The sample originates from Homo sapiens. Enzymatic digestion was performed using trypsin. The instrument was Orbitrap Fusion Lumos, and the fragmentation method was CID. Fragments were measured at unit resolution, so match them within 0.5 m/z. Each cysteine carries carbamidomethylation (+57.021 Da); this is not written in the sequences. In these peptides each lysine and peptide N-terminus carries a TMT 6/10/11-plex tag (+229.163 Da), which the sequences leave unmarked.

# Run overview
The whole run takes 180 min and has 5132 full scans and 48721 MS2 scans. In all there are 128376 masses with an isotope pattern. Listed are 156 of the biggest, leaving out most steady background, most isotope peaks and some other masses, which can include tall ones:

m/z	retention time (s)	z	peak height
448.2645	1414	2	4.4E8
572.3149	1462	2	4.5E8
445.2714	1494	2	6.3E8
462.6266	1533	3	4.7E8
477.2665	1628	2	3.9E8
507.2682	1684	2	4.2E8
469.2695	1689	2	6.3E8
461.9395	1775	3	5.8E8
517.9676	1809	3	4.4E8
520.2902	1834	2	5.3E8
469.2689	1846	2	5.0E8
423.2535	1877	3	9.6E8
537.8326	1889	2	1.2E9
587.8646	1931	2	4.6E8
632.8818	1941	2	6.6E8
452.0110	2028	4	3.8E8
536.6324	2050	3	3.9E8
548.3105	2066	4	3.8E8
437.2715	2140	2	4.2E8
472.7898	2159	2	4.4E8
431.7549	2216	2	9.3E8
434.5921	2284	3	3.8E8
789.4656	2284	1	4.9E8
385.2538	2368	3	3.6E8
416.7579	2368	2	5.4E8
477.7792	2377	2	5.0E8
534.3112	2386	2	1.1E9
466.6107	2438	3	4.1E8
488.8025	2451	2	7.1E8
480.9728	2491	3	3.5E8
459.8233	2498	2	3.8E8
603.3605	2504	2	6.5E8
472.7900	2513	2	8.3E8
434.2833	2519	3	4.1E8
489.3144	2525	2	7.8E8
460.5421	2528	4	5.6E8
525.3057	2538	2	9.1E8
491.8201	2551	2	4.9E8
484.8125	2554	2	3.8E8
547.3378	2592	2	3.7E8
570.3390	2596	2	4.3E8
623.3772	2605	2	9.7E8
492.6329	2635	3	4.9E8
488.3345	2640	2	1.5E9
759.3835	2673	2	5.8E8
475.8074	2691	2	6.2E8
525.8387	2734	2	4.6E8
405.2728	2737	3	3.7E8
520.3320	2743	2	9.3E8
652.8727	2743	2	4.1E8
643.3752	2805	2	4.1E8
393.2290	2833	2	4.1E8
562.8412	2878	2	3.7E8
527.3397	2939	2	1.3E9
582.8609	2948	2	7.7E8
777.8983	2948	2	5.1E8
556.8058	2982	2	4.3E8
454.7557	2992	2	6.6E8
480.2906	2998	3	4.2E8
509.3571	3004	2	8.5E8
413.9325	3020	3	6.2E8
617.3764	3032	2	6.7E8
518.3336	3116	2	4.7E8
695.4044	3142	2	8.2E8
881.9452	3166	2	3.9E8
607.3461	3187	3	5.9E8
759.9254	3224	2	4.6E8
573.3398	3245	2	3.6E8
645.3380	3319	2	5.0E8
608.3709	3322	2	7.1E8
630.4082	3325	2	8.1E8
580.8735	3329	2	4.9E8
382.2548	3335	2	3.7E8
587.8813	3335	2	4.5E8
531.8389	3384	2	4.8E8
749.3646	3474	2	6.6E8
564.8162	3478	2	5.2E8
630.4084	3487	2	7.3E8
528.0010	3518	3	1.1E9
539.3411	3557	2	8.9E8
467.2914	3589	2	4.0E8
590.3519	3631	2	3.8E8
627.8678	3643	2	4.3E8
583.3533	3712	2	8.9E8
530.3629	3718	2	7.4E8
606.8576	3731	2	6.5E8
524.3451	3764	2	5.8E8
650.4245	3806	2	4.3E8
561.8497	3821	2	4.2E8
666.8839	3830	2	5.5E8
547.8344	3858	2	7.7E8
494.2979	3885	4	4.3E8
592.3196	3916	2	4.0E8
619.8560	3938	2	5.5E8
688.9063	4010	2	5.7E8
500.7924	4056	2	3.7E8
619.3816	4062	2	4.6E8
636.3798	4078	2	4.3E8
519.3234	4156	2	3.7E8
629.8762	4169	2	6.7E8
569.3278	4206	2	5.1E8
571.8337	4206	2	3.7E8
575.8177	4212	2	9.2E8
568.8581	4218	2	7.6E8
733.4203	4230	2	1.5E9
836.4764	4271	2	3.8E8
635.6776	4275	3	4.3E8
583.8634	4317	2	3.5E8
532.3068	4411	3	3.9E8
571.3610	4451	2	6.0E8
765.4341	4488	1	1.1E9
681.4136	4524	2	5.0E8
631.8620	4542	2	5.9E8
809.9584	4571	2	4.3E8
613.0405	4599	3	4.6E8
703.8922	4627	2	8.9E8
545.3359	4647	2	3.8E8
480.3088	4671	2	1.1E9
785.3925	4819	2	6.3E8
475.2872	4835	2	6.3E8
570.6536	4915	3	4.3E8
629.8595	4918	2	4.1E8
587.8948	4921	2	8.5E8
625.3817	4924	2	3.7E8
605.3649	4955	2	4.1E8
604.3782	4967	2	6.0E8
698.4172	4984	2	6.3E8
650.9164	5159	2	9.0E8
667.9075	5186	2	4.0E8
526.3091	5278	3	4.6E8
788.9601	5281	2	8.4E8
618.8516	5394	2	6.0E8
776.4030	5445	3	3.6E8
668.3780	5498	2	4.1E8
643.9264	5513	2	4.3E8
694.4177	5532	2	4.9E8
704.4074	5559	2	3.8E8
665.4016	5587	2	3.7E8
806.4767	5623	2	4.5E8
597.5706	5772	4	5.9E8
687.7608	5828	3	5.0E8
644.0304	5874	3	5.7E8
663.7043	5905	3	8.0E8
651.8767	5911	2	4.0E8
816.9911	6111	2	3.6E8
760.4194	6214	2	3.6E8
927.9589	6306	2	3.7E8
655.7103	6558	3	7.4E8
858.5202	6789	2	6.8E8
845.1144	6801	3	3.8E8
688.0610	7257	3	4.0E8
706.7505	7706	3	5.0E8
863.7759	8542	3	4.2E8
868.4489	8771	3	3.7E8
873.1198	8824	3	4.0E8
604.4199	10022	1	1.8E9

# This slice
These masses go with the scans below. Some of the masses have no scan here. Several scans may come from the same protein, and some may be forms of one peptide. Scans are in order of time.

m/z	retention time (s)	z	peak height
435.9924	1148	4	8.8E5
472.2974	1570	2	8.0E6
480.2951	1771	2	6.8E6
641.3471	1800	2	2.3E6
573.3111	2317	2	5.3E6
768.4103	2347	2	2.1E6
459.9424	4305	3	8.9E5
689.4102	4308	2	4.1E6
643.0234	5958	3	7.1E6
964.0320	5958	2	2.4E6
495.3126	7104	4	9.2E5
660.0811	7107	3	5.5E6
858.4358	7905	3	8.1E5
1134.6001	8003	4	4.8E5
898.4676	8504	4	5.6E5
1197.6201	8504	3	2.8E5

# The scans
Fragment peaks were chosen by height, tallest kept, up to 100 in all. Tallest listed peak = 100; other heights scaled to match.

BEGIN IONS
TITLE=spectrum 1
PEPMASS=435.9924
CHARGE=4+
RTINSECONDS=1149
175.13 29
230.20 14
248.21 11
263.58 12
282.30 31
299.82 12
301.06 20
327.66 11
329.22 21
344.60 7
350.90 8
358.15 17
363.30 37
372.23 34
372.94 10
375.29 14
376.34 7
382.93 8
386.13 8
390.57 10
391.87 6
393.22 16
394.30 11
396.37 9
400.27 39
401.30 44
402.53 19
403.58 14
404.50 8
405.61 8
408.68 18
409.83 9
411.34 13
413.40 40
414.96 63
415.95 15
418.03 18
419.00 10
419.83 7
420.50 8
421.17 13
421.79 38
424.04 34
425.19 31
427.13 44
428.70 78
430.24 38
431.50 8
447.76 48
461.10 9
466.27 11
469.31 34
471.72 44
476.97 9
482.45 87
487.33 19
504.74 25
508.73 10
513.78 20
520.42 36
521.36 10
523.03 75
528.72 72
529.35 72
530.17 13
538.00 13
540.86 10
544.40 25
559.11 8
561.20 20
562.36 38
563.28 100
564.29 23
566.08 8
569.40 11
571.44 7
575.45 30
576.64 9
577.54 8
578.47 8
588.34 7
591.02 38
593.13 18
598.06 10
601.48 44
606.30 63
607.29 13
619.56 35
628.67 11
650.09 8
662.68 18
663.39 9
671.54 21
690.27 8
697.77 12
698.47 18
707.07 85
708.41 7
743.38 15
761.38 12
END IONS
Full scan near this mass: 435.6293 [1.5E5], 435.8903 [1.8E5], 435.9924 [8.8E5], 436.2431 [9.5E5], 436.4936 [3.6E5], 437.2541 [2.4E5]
Annotated peaks: y1 +R = 175.13 | y3 +PE = 401.30 | y13++ = 707.07 | b1 +V = 329.22 | b3 +AS = 487.33 | b4 +G = 544.40 | b5 +G = 601.48 | b6 +C = 761.38 | b10++ = 593.13 | y6-NH3 = 708.41 | b2 or y10+++ = 400.27
Suggested sequence: VASGGCVRPARPER
Chance of being right: 0.99
From: RNA polymerase II subunit A C-terminal domain phosphatase (CTDP1, Q9Y5B0)

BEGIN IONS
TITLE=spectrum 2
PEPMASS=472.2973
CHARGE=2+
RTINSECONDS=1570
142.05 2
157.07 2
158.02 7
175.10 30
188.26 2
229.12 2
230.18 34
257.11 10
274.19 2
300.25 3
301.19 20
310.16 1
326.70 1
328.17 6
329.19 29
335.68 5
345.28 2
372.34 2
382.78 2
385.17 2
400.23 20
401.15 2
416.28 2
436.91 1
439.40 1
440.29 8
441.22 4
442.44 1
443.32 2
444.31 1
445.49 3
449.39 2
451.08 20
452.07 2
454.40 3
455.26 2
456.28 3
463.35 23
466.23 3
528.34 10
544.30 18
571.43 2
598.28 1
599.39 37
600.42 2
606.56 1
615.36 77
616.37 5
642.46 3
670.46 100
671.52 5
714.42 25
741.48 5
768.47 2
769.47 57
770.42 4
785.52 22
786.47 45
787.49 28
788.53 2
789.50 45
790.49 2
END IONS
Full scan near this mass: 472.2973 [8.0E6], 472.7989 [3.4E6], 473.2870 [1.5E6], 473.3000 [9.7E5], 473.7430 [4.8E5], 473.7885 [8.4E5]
Annotated peaks: y1 +R = 175.10 | y2 +V = 274.19 | y3 +A = 345.28 | y6 +AGA = 544.30 | y7 +A = 615.36 | b1 +V = 329.19 | b2 +A = 400.23 | b4 +AG = 528.34 | b5 +A = 599.39 | b6 +A = 670.46 | b7 +V = 769.47 | y1-NH3 = 158.02 | y2-NH3 = 257.11 | y3-NH3 = 328.17 | y5-NH3 = 456.28 | a1 = 301.19 | a3 = 443.32 | a5 = 571.43 | a6 = 642.46 | a7 = 741.48 | precursor-H2O++ = 463.35 | b2 13C = 401.15 | b5 13C = 600.42 | y7 13C = 616.37 | b6 13C = 671.52 | b7 13C = 770.42
Suggested sequence: VAAGAAVR
Chance of being right: 0.99
From: RNA polymerase II subunit A C-terminal domain phosphatase (CTDP1, Q9Y5B0)

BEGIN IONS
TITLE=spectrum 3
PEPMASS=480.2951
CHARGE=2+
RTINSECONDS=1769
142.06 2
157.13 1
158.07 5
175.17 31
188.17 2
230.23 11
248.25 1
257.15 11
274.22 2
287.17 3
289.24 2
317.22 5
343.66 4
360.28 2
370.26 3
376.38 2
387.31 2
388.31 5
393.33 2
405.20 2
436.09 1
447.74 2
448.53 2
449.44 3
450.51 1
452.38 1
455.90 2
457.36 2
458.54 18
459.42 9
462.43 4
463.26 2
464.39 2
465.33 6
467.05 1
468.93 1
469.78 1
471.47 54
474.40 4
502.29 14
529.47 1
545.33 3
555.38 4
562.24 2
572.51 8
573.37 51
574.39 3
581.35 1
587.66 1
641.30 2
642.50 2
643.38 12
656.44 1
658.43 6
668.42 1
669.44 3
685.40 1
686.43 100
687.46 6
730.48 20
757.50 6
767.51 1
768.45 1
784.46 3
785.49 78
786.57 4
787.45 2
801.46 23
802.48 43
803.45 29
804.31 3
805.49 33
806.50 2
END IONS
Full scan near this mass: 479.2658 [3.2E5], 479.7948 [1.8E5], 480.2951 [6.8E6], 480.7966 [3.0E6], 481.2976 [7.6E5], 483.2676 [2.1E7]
Annotated peaks: y1 +R = 175.17 | y2 +V = 274.22 | y3 +L = 387.31 | y4 +A = 458.54 | y5 +N = 572.51 | y6 +A = 643.38 | b1 +S = 317.22 | b2 +A = 388.31 | b3 +N = 502.29 | b4 +A = 573.37 | b5 +L = 686.43 | b6 +V = 785.49 | y1-NH3 = 158.07 | y2-NH3 = 257.15 | b5-NH3 = 669.44 | a1 = 289.24 | a3 = 474.40 | a4 = 545.33 | a5 = 658.43 | a6 = 757.50 | precursor-H2O++ = 471.47 | b4 13C = 574.39 | b5 13C = 687.46 | b6 13C = 786.57
Suggested sequence: SANALVR
Chance of being right: 0.99
From: Solute carrier family 12 member 9 (SLC12A9, Q9BXP2)

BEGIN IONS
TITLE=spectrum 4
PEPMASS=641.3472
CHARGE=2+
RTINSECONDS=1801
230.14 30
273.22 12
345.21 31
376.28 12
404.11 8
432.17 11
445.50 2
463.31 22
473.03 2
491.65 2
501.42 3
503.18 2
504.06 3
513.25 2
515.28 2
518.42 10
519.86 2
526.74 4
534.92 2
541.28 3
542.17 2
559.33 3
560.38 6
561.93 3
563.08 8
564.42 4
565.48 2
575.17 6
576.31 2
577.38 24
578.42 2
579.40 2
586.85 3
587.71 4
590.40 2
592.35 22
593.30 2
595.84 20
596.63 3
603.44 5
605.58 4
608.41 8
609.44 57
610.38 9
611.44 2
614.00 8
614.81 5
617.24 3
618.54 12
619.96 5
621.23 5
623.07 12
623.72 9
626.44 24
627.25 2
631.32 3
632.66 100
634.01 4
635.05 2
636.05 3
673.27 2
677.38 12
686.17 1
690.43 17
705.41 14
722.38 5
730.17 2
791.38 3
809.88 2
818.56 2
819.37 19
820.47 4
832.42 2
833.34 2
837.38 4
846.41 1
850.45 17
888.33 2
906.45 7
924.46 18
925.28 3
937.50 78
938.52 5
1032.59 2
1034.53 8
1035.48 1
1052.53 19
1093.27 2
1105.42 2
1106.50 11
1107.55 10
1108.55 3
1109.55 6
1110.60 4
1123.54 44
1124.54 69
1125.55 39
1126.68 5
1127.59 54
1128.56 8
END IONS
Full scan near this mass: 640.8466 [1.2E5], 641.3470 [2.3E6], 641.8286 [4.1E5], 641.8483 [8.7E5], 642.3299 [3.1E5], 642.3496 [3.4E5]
Annotated peaks: y1 +K = 376.28 | y2 +S = 463.31 | y3 +N = 577.38 | y4 +L = 690.43 | y5 +C = 850.45 | y6 +S = 937.50 | b1 +D = 345.21 | b2 +S = 432.17 | b3 +C = 592.35 | b4 +L = 705.41 | b5 +N = 819.37 | b6 +S = 906.45 | y3-H2O = 559.33 | y3-NH3 = 560.38 | a3 = 564.42 | a4 = 677.38 | a5 = 791.38 | precursor-H2O++ = 632.66 | y3 13C = 578.42 | b3 13C = 593.30 | b5 13C = 820.47 | y6 13C = 938.52
Suggested sequence: DSCLNSK
Chance of being right: 0.99
From: G2 and S phase-expressed protein 1 (GTSE1, Q9NYZ3)

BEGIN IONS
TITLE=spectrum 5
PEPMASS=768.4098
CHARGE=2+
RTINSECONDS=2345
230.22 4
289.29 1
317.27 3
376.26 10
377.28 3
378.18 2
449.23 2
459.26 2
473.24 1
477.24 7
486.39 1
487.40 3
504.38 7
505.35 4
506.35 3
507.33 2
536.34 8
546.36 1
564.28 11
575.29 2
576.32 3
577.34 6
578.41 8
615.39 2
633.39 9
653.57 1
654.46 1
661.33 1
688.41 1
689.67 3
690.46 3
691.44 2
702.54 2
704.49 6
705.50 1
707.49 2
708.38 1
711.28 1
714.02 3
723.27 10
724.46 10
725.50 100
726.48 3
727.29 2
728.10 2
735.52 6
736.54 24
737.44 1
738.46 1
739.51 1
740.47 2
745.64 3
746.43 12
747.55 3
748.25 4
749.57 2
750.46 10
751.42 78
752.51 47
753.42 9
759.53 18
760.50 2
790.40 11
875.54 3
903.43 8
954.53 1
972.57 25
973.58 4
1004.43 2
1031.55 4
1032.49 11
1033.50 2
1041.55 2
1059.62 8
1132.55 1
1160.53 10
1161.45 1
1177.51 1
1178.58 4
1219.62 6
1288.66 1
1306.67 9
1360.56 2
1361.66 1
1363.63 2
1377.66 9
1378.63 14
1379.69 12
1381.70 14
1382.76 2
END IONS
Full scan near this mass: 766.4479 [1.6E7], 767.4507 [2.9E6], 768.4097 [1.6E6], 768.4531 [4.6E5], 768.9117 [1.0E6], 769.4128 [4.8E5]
Annotated peaks: y1 +K = 376.26 | y2 +Q = 504.38 | y3 +Q(deam) = 633.39 | y4 +L = 746.43 | y5 +E = 875.54 | y6 +P = 972.57 | y7 +S = 1059.62 | y8 +C = 1219.62 | b1 +S = 317.27 | b2 +C = 477.24 | b3 +S = 564.28 | b4 +P = 661.33 | b5 +E = 790.40 | b6 +L = 903.43 | b7 +Q(deam) = 1032.49 | b8 +Q = 1160.53 | y2-NH3 = 487.40 | a2 = 449.23 | a3 = 536.34 | precursor-H2O++ = 759.53 | y1 13C = 377.28 | y4 13C = 747.55 | y6 13C = 973.58 | b7 13C = 1033.50 | b8 13C = 1161.45
Suggested sequence: SCSPELQ(deam)QK
Chance of being right: 0.60
Lower-ranked matches: SCSPELQQ(deam)K, probability 0.40
From: Carbonyl reductase [NADPH] 1 (CBR1, P16152)

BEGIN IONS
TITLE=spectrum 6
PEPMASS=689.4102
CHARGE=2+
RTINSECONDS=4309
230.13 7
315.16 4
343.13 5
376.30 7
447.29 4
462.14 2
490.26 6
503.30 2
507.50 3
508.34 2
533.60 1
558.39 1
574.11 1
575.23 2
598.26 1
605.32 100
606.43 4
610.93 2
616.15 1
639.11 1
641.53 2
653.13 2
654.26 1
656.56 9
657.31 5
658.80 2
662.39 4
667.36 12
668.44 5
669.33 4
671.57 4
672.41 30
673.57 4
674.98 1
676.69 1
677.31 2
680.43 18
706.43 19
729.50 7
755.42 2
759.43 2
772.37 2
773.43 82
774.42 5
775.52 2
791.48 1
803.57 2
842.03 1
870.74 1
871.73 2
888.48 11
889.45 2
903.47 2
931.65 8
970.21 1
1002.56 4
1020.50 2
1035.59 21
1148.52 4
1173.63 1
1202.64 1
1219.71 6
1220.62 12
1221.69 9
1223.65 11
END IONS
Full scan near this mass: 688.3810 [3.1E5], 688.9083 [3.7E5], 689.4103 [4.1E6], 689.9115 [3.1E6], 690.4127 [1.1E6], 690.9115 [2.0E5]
Annotated peaks: y1 +K = 376.30 | y2 +A = 447.29 | y3 +Q = 575.23 | y4 +P = 672.41 | y5 +T = 773.43 | y6 +D = 888.48 | y7 +F = 1035.59 | b1 +L = 343.13 | b2 +F = 490.26 | b3 +D = 605.32 | b4 +T = 706.43 | b5 +P = 803.57 | b6 +Q = 931.65 | b7 +A = 1002.56 | y5-H2O = 755.42 | a1 = 315.16 | precursor-H2O++ = 680.43 | b3 13C = 606.43 | y4 13C = 673.57 | y5 13C = 774.42 | y6 13C = 889.45
Suggested sequence: LFDTPQAK
Chance of being right: 0.99
From: TLC domain-containing protein 3A (TLCD3A, Q8TBR7)

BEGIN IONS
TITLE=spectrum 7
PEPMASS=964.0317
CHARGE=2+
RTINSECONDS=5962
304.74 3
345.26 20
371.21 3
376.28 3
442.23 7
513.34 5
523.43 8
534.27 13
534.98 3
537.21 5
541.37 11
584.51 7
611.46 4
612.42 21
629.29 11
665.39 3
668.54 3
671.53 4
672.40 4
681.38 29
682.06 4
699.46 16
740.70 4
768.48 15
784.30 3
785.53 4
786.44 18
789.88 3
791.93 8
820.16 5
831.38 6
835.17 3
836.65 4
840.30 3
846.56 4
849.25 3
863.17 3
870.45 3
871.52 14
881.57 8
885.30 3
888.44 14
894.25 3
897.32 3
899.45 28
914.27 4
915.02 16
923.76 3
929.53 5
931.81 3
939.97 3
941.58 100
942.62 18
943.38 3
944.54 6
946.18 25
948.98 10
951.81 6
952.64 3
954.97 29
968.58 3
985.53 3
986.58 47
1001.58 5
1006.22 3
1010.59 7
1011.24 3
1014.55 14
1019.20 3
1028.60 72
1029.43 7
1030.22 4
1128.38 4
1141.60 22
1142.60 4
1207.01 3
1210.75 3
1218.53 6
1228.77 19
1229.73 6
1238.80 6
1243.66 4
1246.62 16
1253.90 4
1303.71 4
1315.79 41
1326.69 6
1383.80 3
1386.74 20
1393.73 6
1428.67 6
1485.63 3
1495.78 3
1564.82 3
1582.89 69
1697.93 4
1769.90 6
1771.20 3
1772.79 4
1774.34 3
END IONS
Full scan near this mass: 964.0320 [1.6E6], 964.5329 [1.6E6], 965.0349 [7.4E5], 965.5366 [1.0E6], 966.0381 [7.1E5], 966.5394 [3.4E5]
Annotated peaks: y1 +K = 376.28 | y3 +GT = 534.27 | y6 +PYF = 941.58 | y7 +S = 1028.60 | y8 +L = 1141.60 | y9 +S = 1228.77 | y10 +S = 1315.79 | y11 +A = 1386.74 | y13 +PV = 1582.89 | y13++ = 791.93 | b1 +D = 345.26 | b2 +P = 442.23 | b3 +V = 541.37 | b4 +A = 612.42 | b5 +S = 699.46 | b6 +S = 786.44 | b7 +L = 899.45 | b8 +S = 986.58 | b10 +PY = 1246.62 | b11 +F = 1393.73 | y7-H2O = 1010.59 | y9-H2O = 1210.75 | y13-H2O = 1564.82 | b3-H2O = 523.43 | b6-H2O = 768.48 | b7-H2O = 881.57 | b8-H2O = 968.58 | a3 = 513.34 | a5 = 671.53 | a7 = 871.52 | b5-H2O or y4 = 681.38 | precursor-H2O++ = 954.97 | y6 13C = 942.62 | y7 13C = 1029.43 | y8 13C = 1142.60 | y9 13C = 1229.73
Suggested sequence: DPVASSLSPYFGTK
Chance of being right: 0.99
From: Multiple inositol polyphosphate phosphatase 1 (MINPP1, Q9UNW1)

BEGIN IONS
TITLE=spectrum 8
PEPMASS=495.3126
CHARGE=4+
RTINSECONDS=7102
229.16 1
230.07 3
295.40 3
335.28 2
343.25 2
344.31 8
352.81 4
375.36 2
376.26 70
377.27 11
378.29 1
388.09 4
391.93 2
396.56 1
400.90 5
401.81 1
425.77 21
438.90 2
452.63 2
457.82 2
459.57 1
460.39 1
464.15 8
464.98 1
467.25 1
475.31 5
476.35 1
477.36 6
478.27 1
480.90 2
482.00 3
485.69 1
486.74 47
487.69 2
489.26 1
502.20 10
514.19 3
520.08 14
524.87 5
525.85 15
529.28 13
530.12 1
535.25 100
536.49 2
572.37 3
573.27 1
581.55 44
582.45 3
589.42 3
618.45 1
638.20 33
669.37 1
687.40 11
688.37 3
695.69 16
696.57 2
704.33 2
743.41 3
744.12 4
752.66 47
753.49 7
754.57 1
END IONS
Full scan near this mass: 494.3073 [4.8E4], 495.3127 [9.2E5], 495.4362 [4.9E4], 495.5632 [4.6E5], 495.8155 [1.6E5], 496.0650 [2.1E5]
Annotated peaks: y1 +K = 376.26 | y2 +V = 475.31 | y3 +N = 589.42 | y3++ = 295.40 | y4 +D = 704.33 | y4++ = 352.81 | b6++ = 524.87 | b7++ +L = 581.55 | b8++ +L = 638.20 | b9++ +D = 695.69 | b10++ +N = 752.66 | y8-NH3++ or y8-H2O++ = 529.28 | y4-NH3 or y11-H2O++ = 687.40 | y1 13C = 377.27 | y2 13C = 476.35
Suggested sequence: KGFLSGLLDNVK
Chance of being right: 0.99
From: Mitochondrial import inner membrane translocase subunit TIM44 (TIMM44, O43615)

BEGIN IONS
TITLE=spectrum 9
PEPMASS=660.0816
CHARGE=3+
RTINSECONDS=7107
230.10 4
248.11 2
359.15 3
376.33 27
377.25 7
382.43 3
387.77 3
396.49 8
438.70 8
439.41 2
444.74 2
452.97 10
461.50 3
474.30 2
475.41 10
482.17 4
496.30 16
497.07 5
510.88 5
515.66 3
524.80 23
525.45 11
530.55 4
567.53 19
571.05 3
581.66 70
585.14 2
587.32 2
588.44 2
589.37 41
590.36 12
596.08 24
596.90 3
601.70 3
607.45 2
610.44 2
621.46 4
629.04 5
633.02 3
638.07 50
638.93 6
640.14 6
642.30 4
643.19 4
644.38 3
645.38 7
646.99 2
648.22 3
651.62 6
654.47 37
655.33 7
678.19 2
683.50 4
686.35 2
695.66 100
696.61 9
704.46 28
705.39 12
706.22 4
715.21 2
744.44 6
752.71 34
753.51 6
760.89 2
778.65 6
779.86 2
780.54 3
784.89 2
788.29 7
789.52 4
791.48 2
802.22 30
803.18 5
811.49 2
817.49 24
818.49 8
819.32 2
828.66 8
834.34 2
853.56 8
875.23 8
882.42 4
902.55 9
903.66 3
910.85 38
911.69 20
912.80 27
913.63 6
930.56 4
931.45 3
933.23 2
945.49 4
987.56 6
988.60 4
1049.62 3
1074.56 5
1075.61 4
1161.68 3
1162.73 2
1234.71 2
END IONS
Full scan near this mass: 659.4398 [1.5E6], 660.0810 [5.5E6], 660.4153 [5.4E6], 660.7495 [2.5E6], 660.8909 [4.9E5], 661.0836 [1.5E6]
The same neutral mass as scan 8, at another charge and at about the same time. The peaks in common include that scan's b7++, b8++, b9++, b10++, y1, y2, y3 and y4.
Annotated peaks: y1 +K = 376.33 | y2 +V = 475.41 | y3 +N = 589.37 | y4 +D = 704.46 | y5 +L = 817.49 | y6 +L = 930.56 | y7 +G = 987.56 | b3 +KGF = 791.48 | b3++ = 396.49 | b4++ +L = 452.97 | b5++ +S = 496.30 | b6++ +G = 524.80 | b7 +L = 1161.68 | b7++ = 581.66 | b8++ +L = 638.07 | b9++ +D = 695.66 | b10++ +N = 752.71 | b11++ +V = 802.22 | precursor-H2O+++ = 654.47 | y1 13C = 377.25 | y3 13C = 590.36 | y4 13C = 705.39 | y5 13C = 818.49 | y7 13C = 988.60 | b7 13C = 1162.73
Suggested sequence: KGFLSGLLDNVK
Chance of being right: 0.99
From: Mitochondrial import inner membrane translocase subunit TIM44 (TIMM44, O43615)

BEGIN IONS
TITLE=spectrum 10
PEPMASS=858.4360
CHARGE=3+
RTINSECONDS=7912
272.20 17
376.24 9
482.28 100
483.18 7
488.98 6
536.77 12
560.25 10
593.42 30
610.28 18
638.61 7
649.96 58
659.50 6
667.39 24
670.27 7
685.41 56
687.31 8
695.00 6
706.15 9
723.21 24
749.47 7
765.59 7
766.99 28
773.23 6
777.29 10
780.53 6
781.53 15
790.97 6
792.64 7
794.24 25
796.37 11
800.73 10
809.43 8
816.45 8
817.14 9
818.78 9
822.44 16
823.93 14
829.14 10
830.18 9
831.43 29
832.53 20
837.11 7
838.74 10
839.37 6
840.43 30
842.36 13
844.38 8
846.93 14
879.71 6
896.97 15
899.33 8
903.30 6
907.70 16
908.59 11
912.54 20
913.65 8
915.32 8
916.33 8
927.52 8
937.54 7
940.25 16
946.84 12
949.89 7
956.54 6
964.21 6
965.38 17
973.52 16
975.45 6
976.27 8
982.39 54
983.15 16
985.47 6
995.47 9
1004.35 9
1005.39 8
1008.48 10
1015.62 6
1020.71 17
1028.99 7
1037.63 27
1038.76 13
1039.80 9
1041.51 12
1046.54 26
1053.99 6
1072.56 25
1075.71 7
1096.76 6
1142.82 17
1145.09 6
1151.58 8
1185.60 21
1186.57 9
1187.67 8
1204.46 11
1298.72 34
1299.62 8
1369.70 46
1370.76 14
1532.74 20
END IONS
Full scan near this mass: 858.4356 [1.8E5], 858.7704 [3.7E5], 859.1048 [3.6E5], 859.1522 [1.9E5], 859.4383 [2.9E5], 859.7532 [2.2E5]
Annotated peaks: y2 +PR = 272.20 | y4 +PL = 482.28 | y5 +Q = 610.28 | y6 +G = 667.39 | y7 +N = 781.53 | y8 +M = 912.54 | y9 +E = 1041.51 | y10 +Y = 1204.46 | y11++ +A = 638.61 | y12++ +L = 695.00 | y17++ = 965.38 | b5 = 773.23 | b6 +A = 844.38 | b8 +EV = 1072.56 | b9 +L = 1185.60 | b10 +L = 1298.72 | b10++ = 649.96 | b11 +A = 1369.70 | b11++ = 685.41 | b12 +Y = 1532.74 | b12++ = 766.99 | b13++ +E = 831.43 | b14++ +M = 896.97 | b16++ +NG = 982.39 | b17++ +Q = 1046.54 | b19++ +PL = 1151.58 | b13-H2O++ = 822.44 | b17-H2O++ = 1037.63 | a6 = 816.45 | b9++ or y5-NH3 = 593.42 | b7 or b16-H2O++ = 973.52 | y4 13C = 483.18 | y8 13C = 913.65 | b9 13C = 1186.57 | b10 13C = 1299.62 | b11 13C = 1370.76
Suggested sequence: AMDPEAEVLLAYEMNGQPLPR
Chance of being right: 0.99
From: Sulfite oxidase, mitochondrial (SUOX, P51687)

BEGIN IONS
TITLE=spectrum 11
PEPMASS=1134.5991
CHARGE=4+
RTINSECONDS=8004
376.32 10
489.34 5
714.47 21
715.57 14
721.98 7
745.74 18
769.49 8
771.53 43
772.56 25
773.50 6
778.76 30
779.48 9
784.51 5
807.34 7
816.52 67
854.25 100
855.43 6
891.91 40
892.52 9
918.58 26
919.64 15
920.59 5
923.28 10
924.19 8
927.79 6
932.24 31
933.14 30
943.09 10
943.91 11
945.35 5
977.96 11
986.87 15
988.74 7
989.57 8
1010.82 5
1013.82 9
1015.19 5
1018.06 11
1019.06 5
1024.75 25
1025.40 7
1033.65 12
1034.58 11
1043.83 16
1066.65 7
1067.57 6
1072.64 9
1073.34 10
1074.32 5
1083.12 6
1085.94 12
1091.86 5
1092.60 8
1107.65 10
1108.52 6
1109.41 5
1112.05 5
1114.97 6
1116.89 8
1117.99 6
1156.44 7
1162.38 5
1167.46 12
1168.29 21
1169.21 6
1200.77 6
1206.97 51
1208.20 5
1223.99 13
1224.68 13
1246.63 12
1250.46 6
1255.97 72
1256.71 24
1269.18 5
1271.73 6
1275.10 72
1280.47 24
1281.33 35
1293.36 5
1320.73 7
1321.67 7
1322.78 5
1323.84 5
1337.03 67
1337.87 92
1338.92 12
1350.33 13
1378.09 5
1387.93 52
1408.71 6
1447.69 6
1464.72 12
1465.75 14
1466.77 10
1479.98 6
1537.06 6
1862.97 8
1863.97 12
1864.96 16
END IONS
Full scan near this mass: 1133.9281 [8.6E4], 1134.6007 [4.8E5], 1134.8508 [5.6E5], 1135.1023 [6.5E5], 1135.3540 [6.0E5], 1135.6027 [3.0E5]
Annotated peaks: y1 +K = 376.32 | y2 +L = 489.34 | y4 +PQ = 714.47 | y5 +G = 771.53 | y6 +F = 918.58 | y7 +D = 1033.65 | y10 +GET = 1320.73 | y12 +GS = 1464.72 | y16 = 1862.97 | y16++ = 932.24 | y17++ +L = 988.74 | y33+++ = 1256.71 | b6 = 769.49 | b8 +QL = 1010.82 | b12++ = 784.51 | b19+++ = 745.74 | b20++ +V = 1167.46 | b20+++ = 778.76 | b21++ +L = 1223.99 | b21+++ = 816.52 | b22+++ +L = 854.25 | b23++ +L = 1337.03 | b23+++ = 891.91 | b26++ +PGM = 1479.98 | b26+++ = 986.87 | b27+++ +L = 1024.75 | b28+++ +G = 1043.83 | b29+++ +S = 1072.64 | b33+++ = 1206.97 | b35+++ +FG = 1275.10 | y12-NH3 = 1447.69 | y19-H2O++ = 1092.60 | b22-H2O++ = 1271.73 | y5 13C = 772.56 | y6 13C = 919.64 | y10 13C = 1321.67 | y16 13C = 1863.97
Suggested sequence: VAVNGVQLHYQ(deam)QTGEGDHAVLLLPGMLGSGETDFGPQLK
Chance of being right: 0.30
Lower-ranked matches: VAVNGVQLHYQQ(deam)TGEGDHAVLLLPGMLGSGETDFGPQLK, probability 0.30; VAVN(deam)GVQLHYQQTGEGDHAVLLLPGMLGSGETDFGPQLK, probability 0.20; VAVNGVQLHYQQTGEGDHAVLLLPGMLGSGETDFGPQLK with an M+1 precursor, probability 0.10
From: Serine hydrolase BPHL (BPHL, Q86WA6)

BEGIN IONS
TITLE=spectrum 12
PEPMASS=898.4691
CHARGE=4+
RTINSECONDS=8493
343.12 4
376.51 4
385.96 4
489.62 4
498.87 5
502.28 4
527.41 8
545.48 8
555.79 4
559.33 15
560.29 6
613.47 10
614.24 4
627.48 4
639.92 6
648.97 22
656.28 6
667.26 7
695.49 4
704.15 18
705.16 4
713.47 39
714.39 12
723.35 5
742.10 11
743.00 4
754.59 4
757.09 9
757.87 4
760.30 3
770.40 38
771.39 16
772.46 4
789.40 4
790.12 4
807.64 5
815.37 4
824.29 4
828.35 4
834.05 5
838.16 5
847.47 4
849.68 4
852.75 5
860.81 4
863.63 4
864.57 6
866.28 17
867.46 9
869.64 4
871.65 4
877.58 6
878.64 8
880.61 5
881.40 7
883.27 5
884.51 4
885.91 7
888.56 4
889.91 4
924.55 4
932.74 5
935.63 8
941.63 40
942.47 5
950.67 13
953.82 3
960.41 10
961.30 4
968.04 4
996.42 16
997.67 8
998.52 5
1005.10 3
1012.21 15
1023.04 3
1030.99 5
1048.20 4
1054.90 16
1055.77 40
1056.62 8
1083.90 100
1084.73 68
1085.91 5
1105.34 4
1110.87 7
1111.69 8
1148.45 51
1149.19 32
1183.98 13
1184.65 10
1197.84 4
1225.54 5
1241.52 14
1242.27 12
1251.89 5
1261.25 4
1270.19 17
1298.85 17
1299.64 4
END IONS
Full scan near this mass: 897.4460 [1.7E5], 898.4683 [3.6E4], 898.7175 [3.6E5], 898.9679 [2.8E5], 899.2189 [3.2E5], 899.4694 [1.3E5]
Annotated peaks: y3 +PAR = 343.12 | y7 = 723.35 | y13++ = 757.09 | y20++ = 1083.90 | y21++ +E = 1148.45 | y22++ +A = 1183.98 | y23++ +D = 1241.52 | y28+++ = 960.41 | b4 = 502.28 | b5 +G = 559.33 | b6 +P = 656.28 | b7 +G = 713.47 | b8 +G = 770.40 | b10 +PE = 996.42 | b13 +GGD = 1225.54 | b13++ = 613.47 | b14++ +A = 648.97 | b5 13C = 560.29 | b7 13C = 714.39 | b8 13C = 771.39
Suggested sequence: GTGGGPGGPEGGDAEGPITALTFLYLPRPPADPAR
Chance of being right: 0.99
From: Solute carrier family 12 member 9 (SLC12A9, Q9BXP2)

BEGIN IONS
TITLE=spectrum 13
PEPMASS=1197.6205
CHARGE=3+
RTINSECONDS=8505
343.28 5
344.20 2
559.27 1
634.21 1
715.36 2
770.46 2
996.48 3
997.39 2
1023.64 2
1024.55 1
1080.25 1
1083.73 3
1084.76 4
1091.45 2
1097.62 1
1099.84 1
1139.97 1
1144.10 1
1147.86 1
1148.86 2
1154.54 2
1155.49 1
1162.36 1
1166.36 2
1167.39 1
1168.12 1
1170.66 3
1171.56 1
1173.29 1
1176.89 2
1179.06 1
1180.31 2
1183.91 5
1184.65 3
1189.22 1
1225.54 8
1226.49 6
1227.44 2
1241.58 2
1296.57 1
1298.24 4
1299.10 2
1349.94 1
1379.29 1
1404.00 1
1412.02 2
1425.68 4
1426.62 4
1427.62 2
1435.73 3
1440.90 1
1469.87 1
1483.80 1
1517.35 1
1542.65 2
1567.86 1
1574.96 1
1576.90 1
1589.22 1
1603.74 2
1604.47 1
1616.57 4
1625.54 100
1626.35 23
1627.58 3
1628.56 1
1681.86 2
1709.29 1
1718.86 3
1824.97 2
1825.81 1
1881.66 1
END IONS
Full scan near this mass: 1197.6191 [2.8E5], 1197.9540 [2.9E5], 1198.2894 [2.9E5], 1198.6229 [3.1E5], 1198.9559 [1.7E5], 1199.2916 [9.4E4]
The same neutral mass as scan 12, in a different charge state and at about the same time. Shared peaks include scan 12's b8, b10, b13, y3, y20++ and y22++.
Annotated peaks: y3 +PAR = 343.28 | y20++ = 1083.73 | y22++ +AE = 1183.91 | y25++ +GGD = 1298.24 | b8 = 770.46 | b10 +PE = 996.48 | b13 +GGD = 1225.54 | b15 +AE = 1425.68 | b10 13C = 997.39 | b13 13C = 1226.49
Suggested sequence: GTGGGPGGPEGGDAEGPITALTFLYLPRPPADPAR
Chance of being right: 0.90
From: Solute carrier family 12 member 9 (SLC12A9, Q9BXP2)

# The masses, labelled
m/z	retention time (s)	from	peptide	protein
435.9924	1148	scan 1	VASGGCVRPARPER	CTDP1
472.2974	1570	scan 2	VAAGAAVR	CTDP1
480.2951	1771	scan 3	SANALVR	SLC12A9
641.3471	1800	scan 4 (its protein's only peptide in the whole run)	DSCLNSK	GTSE1 (rests on one peptide)
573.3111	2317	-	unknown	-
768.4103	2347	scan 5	SCSPELQ(deam)QK (site uncertain)	CBR1
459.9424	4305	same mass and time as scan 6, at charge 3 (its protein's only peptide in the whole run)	LFDTPQAK	TLCD3A (rests on one peptide)
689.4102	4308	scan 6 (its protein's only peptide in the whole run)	LFDTPQAK	TLCD3A (rests on one peptide)
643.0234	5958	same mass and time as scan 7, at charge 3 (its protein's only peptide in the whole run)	DPVASSLSPYFGTK	MINPP1 (rests on one peptide)
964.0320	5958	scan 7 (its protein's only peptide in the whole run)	DPVASSLSPYFGTK	MINPP1 (rests on one peptide)
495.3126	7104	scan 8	KGFLSGLLDNVK	TIMM44
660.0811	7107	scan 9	KGFLSGLLDNVK	TIMM44
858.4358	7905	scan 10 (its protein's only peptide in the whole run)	AMDPEAEVLLAYEMNGQPLPR	SUOX (rests on one peptide)
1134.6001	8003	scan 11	VAVNGVQLHYQ(deam)QTGEGDHAVLLLPGMLGSGETDFGPQLK (modification uncertain)	BPHL
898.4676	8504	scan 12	GTGGGPGGPEGGDAEGPITALTFLYLPRPPADPAR	SLC12A9
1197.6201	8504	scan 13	GTGGGPGGPEGGDAEGPITALTFLYLPRPPADPAR	SLC12A9

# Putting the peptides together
- Scans 1 and 2: 2 peptides of RNA polymerase II subunit A C-terminal domain phosphatase (CTDP1, Q9Y5B0). These scans cover residues 37-44 and 68-81 of its 961 residues.
- Scans 3, 12 and 13: 2 peptides of Solute carrier family 12 member 9 (SLC12A9, Q9BXP2). These scans cover residues 836-842 and 848-882 of its 914 residues.